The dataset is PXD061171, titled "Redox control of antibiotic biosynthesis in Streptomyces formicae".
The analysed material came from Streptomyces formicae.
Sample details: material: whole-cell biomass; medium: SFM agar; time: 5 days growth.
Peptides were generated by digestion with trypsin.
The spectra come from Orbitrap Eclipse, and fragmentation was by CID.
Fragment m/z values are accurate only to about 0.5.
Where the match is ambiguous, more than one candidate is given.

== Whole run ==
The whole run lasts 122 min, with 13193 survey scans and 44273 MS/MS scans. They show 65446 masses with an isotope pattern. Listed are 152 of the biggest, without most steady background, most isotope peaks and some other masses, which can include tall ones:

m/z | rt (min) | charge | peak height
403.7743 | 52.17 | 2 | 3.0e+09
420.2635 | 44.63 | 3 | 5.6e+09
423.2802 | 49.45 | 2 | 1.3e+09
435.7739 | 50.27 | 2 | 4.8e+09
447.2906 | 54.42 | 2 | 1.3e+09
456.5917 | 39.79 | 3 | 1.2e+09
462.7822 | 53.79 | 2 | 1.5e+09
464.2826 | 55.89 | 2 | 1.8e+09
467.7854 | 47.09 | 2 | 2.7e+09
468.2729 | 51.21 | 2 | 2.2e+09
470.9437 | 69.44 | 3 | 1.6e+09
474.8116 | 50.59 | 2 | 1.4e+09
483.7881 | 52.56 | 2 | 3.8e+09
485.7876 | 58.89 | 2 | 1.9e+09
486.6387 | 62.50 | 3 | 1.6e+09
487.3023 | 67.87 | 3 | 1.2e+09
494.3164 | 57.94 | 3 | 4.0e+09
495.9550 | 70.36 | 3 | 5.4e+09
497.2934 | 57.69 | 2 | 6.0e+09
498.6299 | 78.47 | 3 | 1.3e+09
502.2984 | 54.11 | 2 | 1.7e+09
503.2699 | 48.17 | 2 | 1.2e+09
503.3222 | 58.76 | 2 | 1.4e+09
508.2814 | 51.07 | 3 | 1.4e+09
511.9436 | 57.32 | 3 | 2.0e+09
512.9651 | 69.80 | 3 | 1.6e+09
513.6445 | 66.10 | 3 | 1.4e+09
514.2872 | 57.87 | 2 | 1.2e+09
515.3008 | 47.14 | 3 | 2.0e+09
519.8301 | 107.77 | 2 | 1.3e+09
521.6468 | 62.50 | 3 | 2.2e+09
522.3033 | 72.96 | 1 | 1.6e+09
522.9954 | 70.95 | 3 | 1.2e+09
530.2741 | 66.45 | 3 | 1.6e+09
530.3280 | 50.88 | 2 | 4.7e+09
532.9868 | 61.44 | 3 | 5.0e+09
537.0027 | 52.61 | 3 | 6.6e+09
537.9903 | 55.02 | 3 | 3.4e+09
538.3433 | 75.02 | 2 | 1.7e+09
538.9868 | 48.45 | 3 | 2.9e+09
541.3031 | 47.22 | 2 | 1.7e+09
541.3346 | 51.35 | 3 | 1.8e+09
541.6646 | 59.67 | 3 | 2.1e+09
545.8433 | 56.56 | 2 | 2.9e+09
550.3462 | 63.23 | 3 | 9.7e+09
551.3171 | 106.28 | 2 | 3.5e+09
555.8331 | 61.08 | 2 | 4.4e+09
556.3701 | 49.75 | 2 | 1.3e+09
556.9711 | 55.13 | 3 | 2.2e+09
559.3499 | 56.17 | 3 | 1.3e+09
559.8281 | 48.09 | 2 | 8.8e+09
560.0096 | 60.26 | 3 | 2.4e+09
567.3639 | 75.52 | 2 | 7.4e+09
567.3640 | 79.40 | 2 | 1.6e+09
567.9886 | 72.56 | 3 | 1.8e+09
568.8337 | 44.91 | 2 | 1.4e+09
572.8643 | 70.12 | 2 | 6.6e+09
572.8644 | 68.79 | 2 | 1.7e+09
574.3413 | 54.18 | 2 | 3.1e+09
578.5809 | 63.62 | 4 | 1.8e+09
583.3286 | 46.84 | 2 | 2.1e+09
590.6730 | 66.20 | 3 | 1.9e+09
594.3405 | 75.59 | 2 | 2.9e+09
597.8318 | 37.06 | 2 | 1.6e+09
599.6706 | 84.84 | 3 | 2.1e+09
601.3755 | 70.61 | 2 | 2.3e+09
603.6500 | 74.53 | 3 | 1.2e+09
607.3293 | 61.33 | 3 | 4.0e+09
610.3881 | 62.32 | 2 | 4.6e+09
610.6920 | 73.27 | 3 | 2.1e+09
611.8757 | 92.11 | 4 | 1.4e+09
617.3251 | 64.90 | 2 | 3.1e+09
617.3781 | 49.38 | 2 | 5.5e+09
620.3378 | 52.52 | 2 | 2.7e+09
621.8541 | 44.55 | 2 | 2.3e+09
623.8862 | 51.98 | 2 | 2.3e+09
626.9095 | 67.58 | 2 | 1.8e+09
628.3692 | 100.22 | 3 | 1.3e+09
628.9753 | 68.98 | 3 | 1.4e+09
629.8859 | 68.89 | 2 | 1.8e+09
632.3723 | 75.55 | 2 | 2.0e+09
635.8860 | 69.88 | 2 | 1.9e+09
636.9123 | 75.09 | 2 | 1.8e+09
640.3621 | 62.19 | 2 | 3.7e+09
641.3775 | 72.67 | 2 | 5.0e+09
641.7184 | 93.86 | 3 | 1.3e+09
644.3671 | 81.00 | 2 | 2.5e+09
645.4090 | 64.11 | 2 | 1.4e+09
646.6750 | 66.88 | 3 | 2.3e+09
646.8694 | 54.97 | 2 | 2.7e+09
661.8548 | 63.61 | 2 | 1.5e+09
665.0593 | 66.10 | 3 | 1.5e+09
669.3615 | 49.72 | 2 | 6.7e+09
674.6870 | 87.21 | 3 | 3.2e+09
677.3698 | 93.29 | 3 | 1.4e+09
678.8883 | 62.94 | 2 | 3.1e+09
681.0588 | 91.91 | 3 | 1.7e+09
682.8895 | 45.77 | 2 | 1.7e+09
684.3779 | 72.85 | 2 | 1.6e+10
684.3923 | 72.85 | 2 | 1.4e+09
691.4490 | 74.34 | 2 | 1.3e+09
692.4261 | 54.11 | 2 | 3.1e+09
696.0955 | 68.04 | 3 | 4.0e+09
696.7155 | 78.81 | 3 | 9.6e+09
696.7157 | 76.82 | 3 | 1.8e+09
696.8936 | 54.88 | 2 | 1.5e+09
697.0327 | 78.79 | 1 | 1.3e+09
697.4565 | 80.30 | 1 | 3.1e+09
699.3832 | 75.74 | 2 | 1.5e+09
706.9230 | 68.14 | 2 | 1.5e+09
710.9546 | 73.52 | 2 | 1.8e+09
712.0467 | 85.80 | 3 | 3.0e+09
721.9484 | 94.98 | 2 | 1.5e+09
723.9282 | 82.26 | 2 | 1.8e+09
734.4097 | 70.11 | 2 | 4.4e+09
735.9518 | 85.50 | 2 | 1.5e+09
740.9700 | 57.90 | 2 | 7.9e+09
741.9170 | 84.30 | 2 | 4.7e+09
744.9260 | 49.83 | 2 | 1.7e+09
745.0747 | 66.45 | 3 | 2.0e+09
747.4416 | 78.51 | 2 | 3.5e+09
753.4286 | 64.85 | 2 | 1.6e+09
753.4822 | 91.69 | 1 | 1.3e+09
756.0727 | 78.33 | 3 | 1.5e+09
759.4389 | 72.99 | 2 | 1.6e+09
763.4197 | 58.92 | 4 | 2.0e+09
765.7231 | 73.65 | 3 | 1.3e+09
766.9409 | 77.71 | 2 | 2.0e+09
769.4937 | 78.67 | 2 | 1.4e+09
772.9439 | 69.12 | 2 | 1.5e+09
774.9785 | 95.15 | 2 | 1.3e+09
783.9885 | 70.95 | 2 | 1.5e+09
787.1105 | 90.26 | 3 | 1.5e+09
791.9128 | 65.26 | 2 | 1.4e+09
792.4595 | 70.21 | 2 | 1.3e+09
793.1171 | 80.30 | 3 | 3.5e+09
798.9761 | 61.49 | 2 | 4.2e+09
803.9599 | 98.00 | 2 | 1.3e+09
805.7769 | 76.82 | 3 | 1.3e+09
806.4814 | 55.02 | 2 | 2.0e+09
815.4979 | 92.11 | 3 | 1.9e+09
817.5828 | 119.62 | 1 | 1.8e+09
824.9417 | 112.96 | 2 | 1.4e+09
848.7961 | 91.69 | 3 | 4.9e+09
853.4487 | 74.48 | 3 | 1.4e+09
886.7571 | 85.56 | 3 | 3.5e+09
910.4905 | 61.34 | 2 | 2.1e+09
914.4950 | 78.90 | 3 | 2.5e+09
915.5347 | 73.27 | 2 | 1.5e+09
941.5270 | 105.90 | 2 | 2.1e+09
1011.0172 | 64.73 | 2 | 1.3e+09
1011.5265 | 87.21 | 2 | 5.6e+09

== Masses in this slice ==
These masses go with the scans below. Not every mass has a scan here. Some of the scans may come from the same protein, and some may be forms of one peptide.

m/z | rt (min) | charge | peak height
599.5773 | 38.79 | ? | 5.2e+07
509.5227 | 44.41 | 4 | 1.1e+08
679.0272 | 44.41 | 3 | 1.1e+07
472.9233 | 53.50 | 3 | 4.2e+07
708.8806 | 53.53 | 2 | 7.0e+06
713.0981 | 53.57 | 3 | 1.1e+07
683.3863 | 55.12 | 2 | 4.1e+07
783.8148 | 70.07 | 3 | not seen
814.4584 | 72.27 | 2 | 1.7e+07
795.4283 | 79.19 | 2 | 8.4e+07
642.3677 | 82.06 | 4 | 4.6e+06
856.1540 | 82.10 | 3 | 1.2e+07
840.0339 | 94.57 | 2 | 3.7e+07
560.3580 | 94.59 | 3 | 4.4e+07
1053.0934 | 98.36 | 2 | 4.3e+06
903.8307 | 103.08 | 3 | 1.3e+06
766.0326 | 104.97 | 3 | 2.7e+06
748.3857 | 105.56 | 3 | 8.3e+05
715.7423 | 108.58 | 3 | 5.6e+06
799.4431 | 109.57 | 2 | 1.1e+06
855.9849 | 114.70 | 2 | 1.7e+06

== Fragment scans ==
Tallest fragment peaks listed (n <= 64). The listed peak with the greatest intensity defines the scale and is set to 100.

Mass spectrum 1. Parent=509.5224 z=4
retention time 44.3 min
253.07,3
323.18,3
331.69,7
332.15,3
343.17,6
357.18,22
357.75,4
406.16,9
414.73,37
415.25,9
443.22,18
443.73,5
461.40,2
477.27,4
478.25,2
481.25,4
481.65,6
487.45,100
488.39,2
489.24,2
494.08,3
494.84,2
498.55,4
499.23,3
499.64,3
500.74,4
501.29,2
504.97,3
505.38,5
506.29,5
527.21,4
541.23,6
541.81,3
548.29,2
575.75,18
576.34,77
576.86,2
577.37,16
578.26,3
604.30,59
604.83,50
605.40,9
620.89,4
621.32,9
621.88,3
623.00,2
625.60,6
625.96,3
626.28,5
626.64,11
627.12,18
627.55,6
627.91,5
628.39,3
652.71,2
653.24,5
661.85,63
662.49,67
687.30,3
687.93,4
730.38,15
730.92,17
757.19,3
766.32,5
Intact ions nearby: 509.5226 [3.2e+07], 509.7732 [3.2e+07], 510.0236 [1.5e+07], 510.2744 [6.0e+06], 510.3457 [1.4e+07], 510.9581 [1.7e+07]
Annotated peaks:
b(4)^2	357.18
b(1)	406.16
b(5)^2	414.73
b(6)^2	443.22
y(12)^3	487.45
y(4)	506.29
y(9)^2	575.75
b(3)	576.34
y(10)^2	604.30
b(14)^3	621.32
y(11)^2	661.85
y(5)	662.49
y(12)^2	730.38
Possible identities:
1) [TMTpro]-TVAHDGPVYERPYAR [confident, 99%]

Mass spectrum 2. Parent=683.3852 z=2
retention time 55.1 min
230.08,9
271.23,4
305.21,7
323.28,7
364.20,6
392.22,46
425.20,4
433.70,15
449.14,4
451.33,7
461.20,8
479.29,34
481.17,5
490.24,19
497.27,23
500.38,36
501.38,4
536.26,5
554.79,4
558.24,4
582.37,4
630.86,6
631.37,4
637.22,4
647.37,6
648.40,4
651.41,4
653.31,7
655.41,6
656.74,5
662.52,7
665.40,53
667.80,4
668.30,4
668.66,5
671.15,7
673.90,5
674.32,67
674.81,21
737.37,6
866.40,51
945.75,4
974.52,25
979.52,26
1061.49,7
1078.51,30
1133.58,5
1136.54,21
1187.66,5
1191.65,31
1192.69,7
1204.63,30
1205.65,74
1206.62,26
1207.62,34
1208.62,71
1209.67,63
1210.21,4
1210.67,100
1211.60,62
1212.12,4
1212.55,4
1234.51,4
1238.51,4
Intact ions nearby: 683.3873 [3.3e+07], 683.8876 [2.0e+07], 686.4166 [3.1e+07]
Annotated peaks:
y(2)-NH3	271.23
a(1)	364.20
b(1)	392.22
b(2)	449.14
y(4)	500.38
y(4) iso1	501.38
b(3)	536.26
parent-H2O^2	674.32
b(5)	737.37
b(6)	866.40
y(9)	974.52
b(7)	979.52
b(8)-NH3	1061.49
b(8)	1078.51
b(9)	1191.65
b(9) iso1	1192.69
Possible identities:
1) [TMTpro]-SGSSNELVLR [confident, 99%]

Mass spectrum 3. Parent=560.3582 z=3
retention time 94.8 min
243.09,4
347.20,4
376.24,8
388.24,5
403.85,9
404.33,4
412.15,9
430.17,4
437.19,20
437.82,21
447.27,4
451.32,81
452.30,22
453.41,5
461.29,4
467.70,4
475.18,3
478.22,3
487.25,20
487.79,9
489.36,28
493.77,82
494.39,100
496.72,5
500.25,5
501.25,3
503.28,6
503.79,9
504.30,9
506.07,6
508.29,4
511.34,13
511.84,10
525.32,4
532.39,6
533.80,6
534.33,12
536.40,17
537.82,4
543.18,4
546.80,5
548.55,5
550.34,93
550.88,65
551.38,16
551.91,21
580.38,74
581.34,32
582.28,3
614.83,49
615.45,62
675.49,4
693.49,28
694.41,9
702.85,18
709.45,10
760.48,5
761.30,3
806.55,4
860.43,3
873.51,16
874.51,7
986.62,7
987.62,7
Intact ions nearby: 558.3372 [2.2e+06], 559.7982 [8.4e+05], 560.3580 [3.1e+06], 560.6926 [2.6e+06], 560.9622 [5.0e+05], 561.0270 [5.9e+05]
Annotated peaks:
b(1)	376.24
y(4)^2	403.85
b(6)^2	437.19
y(1)	451.32
y(1) iso1	452.30
b(7)^2	493.77
b(8)^2	550.34
y(2)	580.38
y(2) iso1	581.34
b(9)^2	614.83
y(3)-H2O	675.49
y(3)	693.49
y(3) iso1	694.41
b(5)	760.48
b(5) iso1	761.30
y(4)	806.55
b(6)	873.51
b(6) iso1	874.51
b(7)	986.62
Possible identities:
1) [TMTpro]-AGLDVLLLEK[TMTpro] [confident, 99%]

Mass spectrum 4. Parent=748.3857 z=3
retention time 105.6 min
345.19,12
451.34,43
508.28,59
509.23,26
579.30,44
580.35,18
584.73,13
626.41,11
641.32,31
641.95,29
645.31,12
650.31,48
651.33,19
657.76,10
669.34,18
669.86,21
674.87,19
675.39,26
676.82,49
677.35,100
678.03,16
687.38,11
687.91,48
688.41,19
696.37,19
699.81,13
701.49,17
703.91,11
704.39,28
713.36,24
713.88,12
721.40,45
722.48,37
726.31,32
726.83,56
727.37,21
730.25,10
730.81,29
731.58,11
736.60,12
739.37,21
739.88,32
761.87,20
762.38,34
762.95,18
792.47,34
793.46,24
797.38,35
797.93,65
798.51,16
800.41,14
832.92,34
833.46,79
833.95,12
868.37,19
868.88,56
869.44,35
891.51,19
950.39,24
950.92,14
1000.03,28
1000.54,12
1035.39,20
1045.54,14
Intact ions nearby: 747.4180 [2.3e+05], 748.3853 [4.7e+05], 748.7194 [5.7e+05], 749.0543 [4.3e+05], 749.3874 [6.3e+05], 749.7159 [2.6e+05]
Annotated peaks:
y(3)	345.19
y(4)	508.28
y(4) iso1	509.23
y(5)	579.30
y(5) iso1	580.35
b(9)^2	641.32
y(6)	650.31
y(6) iso1	651.33
b(10)^2	676.82
y(7)-NH3	704.39
y(7)	721.40
b(11)^2	726.83
b(12)^2	761.87
y(8)	792.47
b(13)^2	797.38
b(14)^2	832.92
b(15)^2	868.88
y(9)	891.51
b(7)-H2O or b(18)^2	1035.39
Possible identities:
1) [TMTpro]-SAGM[Oxidation]AWEDLAVAAAAYVAR [probable, 90%]

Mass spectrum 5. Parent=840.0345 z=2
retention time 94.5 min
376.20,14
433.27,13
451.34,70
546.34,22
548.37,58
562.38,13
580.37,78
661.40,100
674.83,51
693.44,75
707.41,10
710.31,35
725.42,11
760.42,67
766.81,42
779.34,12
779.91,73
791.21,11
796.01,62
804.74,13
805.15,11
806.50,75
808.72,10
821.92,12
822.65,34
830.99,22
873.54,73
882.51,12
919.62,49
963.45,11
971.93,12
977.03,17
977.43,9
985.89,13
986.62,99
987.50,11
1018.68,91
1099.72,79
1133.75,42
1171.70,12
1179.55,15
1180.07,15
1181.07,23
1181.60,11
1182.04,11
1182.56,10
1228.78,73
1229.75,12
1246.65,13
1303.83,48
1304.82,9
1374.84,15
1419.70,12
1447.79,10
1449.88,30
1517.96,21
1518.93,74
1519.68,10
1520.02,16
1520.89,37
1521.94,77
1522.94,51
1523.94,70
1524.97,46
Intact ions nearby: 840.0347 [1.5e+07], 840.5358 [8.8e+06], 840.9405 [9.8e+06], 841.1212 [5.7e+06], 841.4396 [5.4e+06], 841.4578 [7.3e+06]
Same neutral mass as scan 3, at another charge and at about the same time. Recurring here: that scan's b(1), b(5), b(6), b(7), y(1), y(2), y(3) and y(4).
Annotated peaks:
b(1)	376.20
b(2)	433.27
y(1)	451.34
b(3)	546.34
y(2)-H2O	562.38
y(2)	580.37
b(4)	661.40
y(3)	693.44
b(5)	760.42
y(4)	806.50
parent-H2O^2	830.99
b(6)	873.54
y(5)	919.62
b(7)	986.62
b(7) iso1	987.50
y(6)	1018.68
b(8)	1099.72
y(7)	1133.75
b(9)	1228.78
y(9)	1303.83
y(9) iso1	1304.82
Possible identities:
1) [TMTpro]-AGLDVLLLEK[TMTpro] [confident, 99%]

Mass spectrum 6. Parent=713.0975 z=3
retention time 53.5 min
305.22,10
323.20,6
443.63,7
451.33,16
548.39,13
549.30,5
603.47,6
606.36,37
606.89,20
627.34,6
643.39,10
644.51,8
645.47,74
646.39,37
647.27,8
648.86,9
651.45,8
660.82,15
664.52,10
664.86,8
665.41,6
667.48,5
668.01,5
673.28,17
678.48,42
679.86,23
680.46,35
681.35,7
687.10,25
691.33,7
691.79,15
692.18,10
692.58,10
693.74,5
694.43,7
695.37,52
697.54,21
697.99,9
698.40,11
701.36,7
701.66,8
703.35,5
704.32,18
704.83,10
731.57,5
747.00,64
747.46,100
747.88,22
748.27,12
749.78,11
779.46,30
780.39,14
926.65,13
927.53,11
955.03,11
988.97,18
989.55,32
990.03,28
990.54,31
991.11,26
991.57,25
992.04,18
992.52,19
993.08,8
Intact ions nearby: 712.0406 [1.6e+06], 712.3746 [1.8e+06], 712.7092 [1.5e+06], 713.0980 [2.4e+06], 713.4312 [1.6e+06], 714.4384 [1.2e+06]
Annotated peaks: nothing assigned
Possible identities: no reliable match

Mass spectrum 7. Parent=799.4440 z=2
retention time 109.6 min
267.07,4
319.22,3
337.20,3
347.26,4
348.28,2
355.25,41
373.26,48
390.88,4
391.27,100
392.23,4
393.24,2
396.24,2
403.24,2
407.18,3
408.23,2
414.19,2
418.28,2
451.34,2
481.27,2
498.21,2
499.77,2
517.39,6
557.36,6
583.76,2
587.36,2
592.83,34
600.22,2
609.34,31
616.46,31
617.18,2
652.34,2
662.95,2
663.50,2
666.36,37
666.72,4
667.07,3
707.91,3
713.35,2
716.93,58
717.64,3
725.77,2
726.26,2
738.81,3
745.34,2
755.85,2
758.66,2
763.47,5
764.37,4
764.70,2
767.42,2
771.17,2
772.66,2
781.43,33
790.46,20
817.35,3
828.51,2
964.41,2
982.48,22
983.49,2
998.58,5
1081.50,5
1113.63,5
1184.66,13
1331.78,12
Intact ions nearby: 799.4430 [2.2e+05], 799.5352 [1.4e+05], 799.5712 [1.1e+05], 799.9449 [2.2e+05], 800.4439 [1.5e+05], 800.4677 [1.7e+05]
Annotated peaks:
y(2)	267.07
y(3)	414.19
b(1)	418.28
b(2)	517.39
y(5)	600.22
b(3)	616.46
parent-H2O^2	790.46
b(5)	828.51
y(9)-H2O	964.41
y(9)	982.48
y(9) iso1	983.49
b(7)	998.58
y(10)	1081.50
b(8)	1113.63
b(9)	1184.66
b(10)	1331.78
Possible identities:
1) [TMTpro]-LVVPDGLDAFTF [confident, 99%]

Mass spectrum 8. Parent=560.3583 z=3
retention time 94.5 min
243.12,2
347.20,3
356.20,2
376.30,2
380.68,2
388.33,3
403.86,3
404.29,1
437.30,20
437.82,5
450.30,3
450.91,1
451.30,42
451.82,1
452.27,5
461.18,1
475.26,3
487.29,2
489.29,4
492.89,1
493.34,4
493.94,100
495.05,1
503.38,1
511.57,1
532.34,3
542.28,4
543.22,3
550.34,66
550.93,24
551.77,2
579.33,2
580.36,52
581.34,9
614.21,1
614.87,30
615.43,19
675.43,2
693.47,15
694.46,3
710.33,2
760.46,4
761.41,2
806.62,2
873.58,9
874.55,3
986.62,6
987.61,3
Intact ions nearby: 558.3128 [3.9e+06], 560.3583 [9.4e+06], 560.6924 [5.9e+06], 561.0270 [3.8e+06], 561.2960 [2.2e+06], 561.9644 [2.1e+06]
Same precursor as scan 3 and at about the same time. Recurring here: that scan's b(7), b(7)^2, b(8)^2, y(1), y(2), y(3), y(4) and y(4)^2.
Annotated peaks:
y(3)^2	347.20
b(1)	376.30
y(4)^2	403.86
b(6)^2	437.30
y(1)	451.30
b(7)^2	493.94
b(8)^2	550.34
y(2)	580.36
y(2) iso1	581.34
b(9)^2 or y(8)-H2O^2	614.87
y(3)-H2O	675.43
y(3)	693.47
y(3) iso1	694.46
b(5)	760.46
b(5) iso1	761.41
y(4)	806.62
b(6)	873.58
b(6) iso1	874.55
b(7)	986.62
b(7) iso1	987.61
Possible identities:
1) [TMTpro]-AGLDVLLLEK[TMTpro] [confident, 99%]

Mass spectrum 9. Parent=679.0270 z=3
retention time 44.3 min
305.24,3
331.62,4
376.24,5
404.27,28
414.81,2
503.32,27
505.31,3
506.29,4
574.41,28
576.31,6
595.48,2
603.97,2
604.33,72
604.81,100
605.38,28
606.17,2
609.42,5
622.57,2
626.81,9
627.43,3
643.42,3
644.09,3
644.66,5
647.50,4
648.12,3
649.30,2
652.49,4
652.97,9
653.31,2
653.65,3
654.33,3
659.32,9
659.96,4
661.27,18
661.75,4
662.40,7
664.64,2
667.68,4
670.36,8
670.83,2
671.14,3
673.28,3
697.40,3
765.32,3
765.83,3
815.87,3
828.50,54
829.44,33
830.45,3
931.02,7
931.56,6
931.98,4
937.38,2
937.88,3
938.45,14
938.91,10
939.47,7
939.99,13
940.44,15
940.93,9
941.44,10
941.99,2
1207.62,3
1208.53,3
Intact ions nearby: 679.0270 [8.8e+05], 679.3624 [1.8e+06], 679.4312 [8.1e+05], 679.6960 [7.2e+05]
Annotated peaks:
b(2)	505.31
y(4)	506.29
b(3)	576.31
y(10)^2	604.81
y(11)-H2O^2	652.97
b(5)	828.50
b(5) iso1	829.44
b(14)^2	931.02
y(10)	1207.62
Possible identities:
1) [TMTpro]-TVAHDGPVYERPYAR [confident, 99%]

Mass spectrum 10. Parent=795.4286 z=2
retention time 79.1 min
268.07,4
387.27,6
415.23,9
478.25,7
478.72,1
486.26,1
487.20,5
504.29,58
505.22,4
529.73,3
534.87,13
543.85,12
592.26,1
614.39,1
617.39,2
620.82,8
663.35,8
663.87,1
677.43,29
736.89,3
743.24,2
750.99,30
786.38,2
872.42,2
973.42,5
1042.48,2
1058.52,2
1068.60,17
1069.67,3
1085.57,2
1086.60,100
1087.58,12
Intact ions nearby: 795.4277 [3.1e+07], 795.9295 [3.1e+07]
Annotated peaks:
b(6)-H2O^2	478.25
y(5)-H2O	486.26
y(5)	504.29
y(5) iso1	505.22
b(7)-H2O^2	534.87
b(7)^2	543.85
b(3)	614.39
y(6)	617.39
b(9)^2	620.82
b(10)^2	677.43
b(11)^2	750.99
b(5)	872.42
b(6)	973.42
b(7)-H2O	1068.60
b(7)-H2O iso1	1069.67
b(7)	1086.60
b(7) iso1	1087.58
Possible identities:
1) [TMTpro]-TAHEETIPGLFA [confident, 99%]

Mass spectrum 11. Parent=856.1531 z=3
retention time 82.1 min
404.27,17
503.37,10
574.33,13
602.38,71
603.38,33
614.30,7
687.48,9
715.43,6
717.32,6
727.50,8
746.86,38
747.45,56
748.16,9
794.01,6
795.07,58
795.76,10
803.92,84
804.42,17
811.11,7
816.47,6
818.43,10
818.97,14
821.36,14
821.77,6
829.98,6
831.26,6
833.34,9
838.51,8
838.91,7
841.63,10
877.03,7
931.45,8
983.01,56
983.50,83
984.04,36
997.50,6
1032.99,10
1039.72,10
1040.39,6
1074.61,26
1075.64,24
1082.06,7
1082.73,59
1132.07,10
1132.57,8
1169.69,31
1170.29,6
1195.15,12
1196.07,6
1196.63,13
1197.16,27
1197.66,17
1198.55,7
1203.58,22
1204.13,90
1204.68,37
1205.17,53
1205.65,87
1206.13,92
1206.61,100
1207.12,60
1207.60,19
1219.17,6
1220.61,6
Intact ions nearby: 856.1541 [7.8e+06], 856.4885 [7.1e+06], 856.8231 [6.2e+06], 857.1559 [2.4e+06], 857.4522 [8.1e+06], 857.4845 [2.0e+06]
Annotated peaks:
b(1)	404.27
b(2)	503.37
b(3)	574.33
y(4)	602.38
y(4) iso1	603.38
b(4)	687.48
y(5)	717.32
y(9)^2	746.86
y(10)^2	804.42
b(10)^2	818.97
y(11)^2	833.34
b(13)^2	983.50
y(15)^2	1032.99
b(14)^2	1039.72
b(8)	1074.61
y(16)^2	1082.06
b(15)^2	1132.57
b(16)^2	1197.16
Possible identities:
1) [TMTpro]-VVALQSGDK[TMTpro]ETLDLWQR [confident, 99%]

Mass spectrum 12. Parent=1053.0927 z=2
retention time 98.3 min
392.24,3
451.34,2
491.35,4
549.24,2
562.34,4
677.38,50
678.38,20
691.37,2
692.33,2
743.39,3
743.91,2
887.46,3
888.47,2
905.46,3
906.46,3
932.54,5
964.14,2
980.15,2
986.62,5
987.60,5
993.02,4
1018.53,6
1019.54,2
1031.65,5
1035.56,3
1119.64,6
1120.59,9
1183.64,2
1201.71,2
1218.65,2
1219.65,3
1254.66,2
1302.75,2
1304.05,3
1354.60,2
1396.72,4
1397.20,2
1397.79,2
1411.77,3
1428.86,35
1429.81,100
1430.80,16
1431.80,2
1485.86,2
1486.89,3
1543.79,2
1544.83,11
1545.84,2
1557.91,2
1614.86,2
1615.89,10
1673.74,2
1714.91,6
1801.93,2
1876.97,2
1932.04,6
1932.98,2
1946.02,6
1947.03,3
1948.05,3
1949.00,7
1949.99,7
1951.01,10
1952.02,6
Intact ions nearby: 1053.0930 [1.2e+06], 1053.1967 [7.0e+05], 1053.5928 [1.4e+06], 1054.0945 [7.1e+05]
Annotated peaks:
b(1)	392.24
b(2)	491.35
y(5)	549.24
b(3)	562.34
b(4)	677.38
b(4) iso1	678.38
y(7)	691.37
y(9)	905.46
b(7)	986.62
y(10)	1018.53
y(10) iso1	1019.54
y(11)	1119.64
y(12)-NH3	1201.71
y(12)	1218.65
y(14)-NH3	1411.77
y(14)	1428.86
b(12)	1485.86
y(15)	1543.79
y(16)	1614.86
a(14)	1615.89
b(15)	1714.91
Possible identities:
1) [TMTpro]-SVADPLVTLTLAASATDR [confident, 99%]

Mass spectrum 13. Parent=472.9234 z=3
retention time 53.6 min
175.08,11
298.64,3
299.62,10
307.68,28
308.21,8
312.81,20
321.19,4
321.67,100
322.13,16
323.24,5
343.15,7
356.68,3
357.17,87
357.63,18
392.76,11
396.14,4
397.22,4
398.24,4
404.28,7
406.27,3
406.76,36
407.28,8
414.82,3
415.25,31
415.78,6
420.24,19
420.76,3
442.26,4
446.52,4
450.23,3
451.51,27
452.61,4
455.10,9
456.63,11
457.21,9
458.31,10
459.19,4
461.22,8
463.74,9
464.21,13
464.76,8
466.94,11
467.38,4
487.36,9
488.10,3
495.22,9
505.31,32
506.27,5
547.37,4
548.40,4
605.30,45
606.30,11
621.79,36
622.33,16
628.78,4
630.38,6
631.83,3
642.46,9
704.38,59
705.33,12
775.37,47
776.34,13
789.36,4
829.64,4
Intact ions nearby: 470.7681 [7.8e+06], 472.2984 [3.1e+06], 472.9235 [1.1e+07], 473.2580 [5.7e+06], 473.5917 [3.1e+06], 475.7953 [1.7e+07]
Annotated peaks:
y(1)	175.08
b(3)^2	321.67
b(4)^2	357.17
b(1)	404.28
b(5)^2	406.76
y(7)^2	456.63
parent-H2O^3	466.94
b(2)-H2O	487.36
b(2)	505.31
b(2) iso1	506.27
y(4)	605.30
y(4) iso1	606.30
b(8)^2	621.79
b(3)	642.46
y(5)	704.38
y(5) iso1	705.33
y(6)	775.37
y(6) iso1	776.34
Possible identities:
1) [TMTpro]-VTHAVEWDR [confident, 99%]

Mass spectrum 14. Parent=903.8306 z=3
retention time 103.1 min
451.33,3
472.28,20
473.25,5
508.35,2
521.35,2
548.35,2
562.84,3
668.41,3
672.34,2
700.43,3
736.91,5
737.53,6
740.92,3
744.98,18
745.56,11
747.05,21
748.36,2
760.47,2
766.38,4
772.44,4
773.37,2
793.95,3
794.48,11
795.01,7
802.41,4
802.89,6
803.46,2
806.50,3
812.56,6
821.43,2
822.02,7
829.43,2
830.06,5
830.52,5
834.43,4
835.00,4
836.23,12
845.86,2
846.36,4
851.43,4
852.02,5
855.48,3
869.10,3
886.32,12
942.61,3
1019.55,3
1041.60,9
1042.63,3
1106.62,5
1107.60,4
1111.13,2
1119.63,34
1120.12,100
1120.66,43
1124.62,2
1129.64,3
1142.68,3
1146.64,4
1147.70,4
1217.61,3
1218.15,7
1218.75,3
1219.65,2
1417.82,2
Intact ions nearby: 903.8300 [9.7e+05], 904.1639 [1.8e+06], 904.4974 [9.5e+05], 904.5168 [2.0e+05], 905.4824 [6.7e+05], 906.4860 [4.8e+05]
Annotated peaks:
y(4)	472.28
y(4) iso1	473.25
y(11)-H2O^2	744.98
b(4)	760.47
y(6)	1019.55
y(7)	1106.62
y(7) iso1	1107.60
b(15)^2	1119.63
b(7)-NH3	1129.64
b(7)	1146.64
Possible identities:
1) [TMTpro]-NLLDWTVGGTEISDK[TMTpro]PVAW [probable, 90%]

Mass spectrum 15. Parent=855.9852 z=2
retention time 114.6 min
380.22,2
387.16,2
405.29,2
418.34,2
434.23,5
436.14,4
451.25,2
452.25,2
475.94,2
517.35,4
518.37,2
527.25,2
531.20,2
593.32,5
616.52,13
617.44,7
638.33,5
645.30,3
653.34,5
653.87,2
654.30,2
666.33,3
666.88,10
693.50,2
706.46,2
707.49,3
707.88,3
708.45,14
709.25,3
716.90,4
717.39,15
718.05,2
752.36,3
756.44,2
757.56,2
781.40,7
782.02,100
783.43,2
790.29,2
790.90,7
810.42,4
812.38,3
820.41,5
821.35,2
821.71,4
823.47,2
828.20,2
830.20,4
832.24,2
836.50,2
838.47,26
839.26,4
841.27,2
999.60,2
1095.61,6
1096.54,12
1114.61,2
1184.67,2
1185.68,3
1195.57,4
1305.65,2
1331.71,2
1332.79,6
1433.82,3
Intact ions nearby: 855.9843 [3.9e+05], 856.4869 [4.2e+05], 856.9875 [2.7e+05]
Relative to scan 7, the neutral mass is about 113.08 Da heavier. The peaks in common include scan 7's b(1), b(2), b(3) and b(10). Moved by the same mass: scan 7's y(3) to 527.25 (y(4) here).
Annotated peaks:
b(1)	418.34
b(2)	517.35
b(2) iso1	518.37
y(4)	527.25
b(3)	616.52
b(3) iso1	617.44
b(5)-H2O	810.42
b(10)	1331.71
Possible identities:
1) [TMTpro]-LVVPDGLDAFTFL [probable, 85%]
2) other [unlikely, 15%]

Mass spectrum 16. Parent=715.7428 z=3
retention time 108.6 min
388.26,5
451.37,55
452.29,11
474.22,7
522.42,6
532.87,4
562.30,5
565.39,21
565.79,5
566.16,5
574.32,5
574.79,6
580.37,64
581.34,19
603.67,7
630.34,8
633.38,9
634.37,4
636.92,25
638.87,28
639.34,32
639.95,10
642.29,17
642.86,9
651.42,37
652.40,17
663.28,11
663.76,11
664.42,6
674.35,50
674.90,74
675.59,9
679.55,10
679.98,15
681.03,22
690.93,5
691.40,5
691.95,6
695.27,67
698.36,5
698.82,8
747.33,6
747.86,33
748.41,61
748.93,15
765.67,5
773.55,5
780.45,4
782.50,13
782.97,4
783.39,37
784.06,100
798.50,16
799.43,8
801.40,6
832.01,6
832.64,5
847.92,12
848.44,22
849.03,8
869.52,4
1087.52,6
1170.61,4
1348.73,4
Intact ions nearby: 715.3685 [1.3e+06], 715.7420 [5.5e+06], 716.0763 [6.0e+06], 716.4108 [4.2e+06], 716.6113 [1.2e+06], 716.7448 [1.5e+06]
Annotated peaks:
y(1)	451.37
y(1) iso1	452.29
y(2)-H2O	562.30
b(7)-H2O^2	565.39
b(7)^2	574.32
y(2)	580.37
y(2) iso1	581.34
y(3)-H2O	633.38
b(8)^2	639.34
y(3)	651.42
y(3) iso1	652.40
b(9)^2	674.35
b(10)^2	748.41
b(4)	773.55
y(4)-H2O	780.45
b(11)^2	783.39
y(4)	798.50
y(4) iso1	799.43
b(12)^2	848.44
y(5)	869.52
Possible identities:
1) [TMTpro]-LLIEC[Carbamidomethyl]TLEAFAEK[TMTpro] [probable, 90%]

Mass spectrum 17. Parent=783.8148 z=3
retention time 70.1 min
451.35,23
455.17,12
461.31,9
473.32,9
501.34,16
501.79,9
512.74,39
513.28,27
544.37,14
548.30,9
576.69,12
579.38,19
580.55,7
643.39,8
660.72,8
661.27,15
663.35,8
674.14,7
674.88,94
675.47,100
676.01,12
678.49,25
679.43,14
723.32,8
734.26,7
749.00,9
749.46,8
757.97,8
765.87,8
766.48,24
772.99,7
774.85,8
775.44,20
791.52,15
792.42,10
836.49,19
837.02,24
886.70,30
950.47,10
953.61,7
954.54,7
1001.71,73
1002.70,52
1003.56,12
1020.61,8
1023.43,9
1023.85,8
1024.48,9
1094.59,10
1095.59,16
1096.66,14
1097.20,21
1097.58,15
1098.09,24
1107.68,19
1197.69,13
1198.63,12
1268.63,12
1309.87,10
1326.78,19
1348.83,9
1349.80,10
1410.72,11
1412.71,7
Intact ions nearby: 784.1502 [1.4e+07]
Annotated peaks:
y(1)	451.35
y(6)^2	501.34
b(4)^2	512.74
y(2)	579.38
y(2) iso1	580.55
b(7)^2	674.88
y(3)	678.49
y(3) iso1	679.43
b(8)^2	723.32
a(2)	766.48
y(4)	791.52
b(10)^2	836.49
y(6)	1001.71
y(6) iso1	1002.70
b(4)	1024.48
y(8)	1197.69
y(8) iso1	1198.63
b(7)	1348.83
Possible identities:
1) [TMTpro]-GK[TMTpro]DDQPVPLIVQK[TMTpro] [confident, 99%]

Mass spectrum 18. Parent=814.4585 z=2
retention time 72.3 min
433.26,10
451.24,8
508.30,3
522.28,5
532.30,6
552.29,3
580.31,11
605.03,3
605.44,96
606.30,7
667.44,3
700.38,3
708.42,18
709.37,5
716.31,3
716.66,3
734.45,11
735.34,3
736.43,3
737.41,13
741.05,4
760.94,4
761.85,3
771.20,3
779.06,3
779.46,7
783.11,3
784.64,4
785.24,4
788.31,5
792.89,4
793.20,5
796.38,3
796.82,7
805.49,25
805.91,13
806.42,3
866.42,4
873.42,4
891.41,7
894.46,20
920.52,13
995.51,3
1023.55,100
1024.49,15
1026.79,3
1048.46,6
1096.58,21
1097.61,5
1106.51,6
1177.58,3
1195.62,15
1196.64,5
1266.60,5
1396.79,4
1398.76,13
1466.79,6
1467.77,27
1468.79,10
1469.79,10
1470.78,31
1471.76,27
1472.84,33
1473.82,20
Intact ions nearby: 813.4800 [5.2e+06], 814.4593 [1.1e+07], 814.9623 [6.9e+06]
Annotated peaks:
b(2)	433.26
y(1)	451.24
y(2)	508.30
a(3)	552.29
b(3)	580.31
y(3)	605.44
y(3) iso1	606.30
b(4)	708.42
b(4) iso1	709.37
y(4)	734.45
y(4) iso1	735.34
parent-H2O^2	805.49
b(5)	894.46
y(5)	920.52
a(6)	995.51
b(6)	1023.55
b(6) iso1	1024.49
y(7)	1195.62
y(7) iso1	1196.64
y(8)	1266.60
Possible identities:
1) [TMTpro]-GAFQWEPGK[TMTpro] [confident, 99%]

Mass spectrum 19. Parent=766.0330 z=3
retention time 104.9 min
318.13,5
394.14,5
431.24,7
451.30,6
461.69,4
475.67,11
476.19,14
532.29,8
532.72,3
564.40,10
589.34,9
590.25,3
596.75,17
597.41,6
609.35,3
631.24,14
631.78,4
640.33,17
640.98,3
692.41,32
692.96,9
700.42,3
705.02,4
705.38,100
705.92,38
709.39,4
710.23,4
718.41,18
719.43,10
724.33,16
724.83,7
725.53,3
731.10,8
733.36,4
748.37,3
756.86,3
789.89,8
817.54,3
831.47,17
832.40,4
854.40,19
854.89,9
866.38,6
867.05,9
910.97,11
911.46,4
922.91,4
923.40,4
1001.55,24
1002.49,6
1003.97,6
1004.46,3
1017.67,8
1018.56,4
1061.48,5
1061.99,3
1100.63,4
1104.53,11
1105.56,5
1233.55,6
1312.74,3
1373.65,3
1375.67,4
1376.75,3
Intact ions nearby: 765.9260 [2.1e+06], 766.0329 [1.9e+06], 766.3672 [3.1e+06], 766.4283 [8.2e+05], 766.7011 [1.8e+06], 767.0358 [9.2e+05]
Annotated peaks:
b(5)^2	475.67
y(3)	476.19
b(6)^2	532.29
y(4)	589.34
y(4) iso1	590.25
b(7)^2	596.75
b(8)-H2O^2	631.24
b(8)^2	640.33
y(5)-H2O	700.42
y(5)	718.41
y(5) iso1	719.43
b(9)-H2O^2	724.33
b(9)^2	733.36
b(10)^2	789.89
y(6)	831.47
y(6) iso1	832.40
b(11)^2	854.40
b(12)^2	910.97
b(13)^2	1003.97
y(7)	1017.67
y(7) iso1	1018.56
b(14)^2	1061.48
y(8)	1104.53
y(8) iso1	1105.56
y(9)	1233.55
Possible identities:
1) [TMTpro]-HDDDYLESWLELWDR [confident, 99%]

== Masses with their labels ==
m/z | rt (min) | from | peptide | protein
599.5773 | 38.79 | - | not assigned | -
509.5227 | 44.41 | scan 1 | [TMTpro]-TVAHDGPVYERPYAR | purL
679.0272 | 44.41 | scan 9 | [TMTpro]-TVAHDGPVYERPYAR | purL
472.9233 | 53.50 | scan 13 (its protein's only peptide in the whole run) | [TMTpro]-VTHAVEWDR | Uncharacterized protein (A0A291QDD8) (rests on one peptide)
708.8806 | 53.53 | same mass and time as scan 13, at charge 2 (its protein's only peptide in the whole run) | [TMTpro]-VTHAVEWDR | Uncharacterized protein (A0A291QDD8) (rests on one peptide)
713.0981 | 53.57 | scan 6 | not assigned | -
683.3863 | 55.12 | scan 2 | [TMTpro]-SGSSNELVLR | NADPH:quinone oxidoreductase (A0A291QH04)
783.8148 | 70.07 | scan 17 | [TMTpro]-GK[TMTpro]DDQPVPLIVQK[TMTpro] | argS
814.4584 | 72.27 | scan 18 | [TMTpro]-GAFQWEPGK[TMTpro] | GmrSD restriction endonucleases C-terminal domain-containing protein (A0A291QA12)
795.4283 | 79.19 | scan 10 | [TMTpro]-TAHEETIPGLFA | purL
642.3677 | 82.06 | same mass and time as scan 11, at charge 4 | [TMTpro]-VVALQSGDK[TMTpro]ETLDLWQR | argS
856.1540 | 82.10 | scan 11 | [TMTpro]-VVALQSGDK[TMTpro]ETLDLWQR | argS
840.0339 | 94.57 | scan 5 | [TMTpro]-AGLDVLLLEK[TMTpro] | Geranylgeranyl diphosphate reductase (A0A291QDE6)
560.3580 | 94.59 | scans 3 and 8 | [TMTpro]-AGLDVLLLEK[TMTpro] | Geranylgeranyl diphosphate reductase (A0A291QDE6)
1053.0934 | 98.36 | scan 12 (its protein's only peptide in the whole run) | [TMTpro]-SVADPLVTLTLAASATDR | Hydride transferase 1 (A0A291Q409) (rests on one peptide)
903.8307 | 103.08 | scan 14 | [TMTpro]-NLLDWTVGGTEISDK[TMTpro]PVAW | NADPH:quinone oxidoreductase (A0A291QH04)
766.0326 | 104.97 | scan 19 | [TMTpro]-HDDDYLESWLELWDR | Geranylgeranyl diphosphate reductase (A0A291QDE6)
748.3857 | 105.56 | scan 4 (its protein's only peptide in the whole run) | [TMTpro]-SAGM[Oxidation]AWEDLAVAAAAYVAR | Ornithine cyclodeaminase (A0A291QIW7) (rests on one peptide)
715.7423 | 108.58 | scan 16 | [TMTpro]-LLIEC[Carbamidomethyl]TLEAFAEK[TMTpro] | purL
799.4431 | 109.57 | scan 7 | [TMTpro]-LVVPDGLDAFTF | purL
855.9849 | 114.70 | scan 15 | [TMTpro]-LVVPDGLDAFTFL | purL

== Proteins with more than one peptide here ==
- Scans 1, 7, 9, 10, 15 and 16: 5 peptides of Phosphoribosylformylglycinamidine synthase subunit PurL (purL, A0A291QBA2). These scans cover residues 259-271, 378-392, 669-681 and 738-749 of its 749 residues.
- Scans 2 and 14: 2 peptides of NADPH:quinone oxidoreductase (KY5_5705, A0A291QH04). These scans cover residues 14-23 and 90-108 of its 176 residues.
- Scans 3, 5, 8 and 19: 2 peptides of Geranylgeranyl diphosphate reductase (KY5_4703, A0A291QDE6). These scans cover residues 31-40 and 202-216 of its 428 residues.
- Scans 11 and 17: 2 peptides of Arginine--tRNA ligase (argS, A0A291QCZ5). These scans cover residues 224-240 and 304-316 of its 587 residues.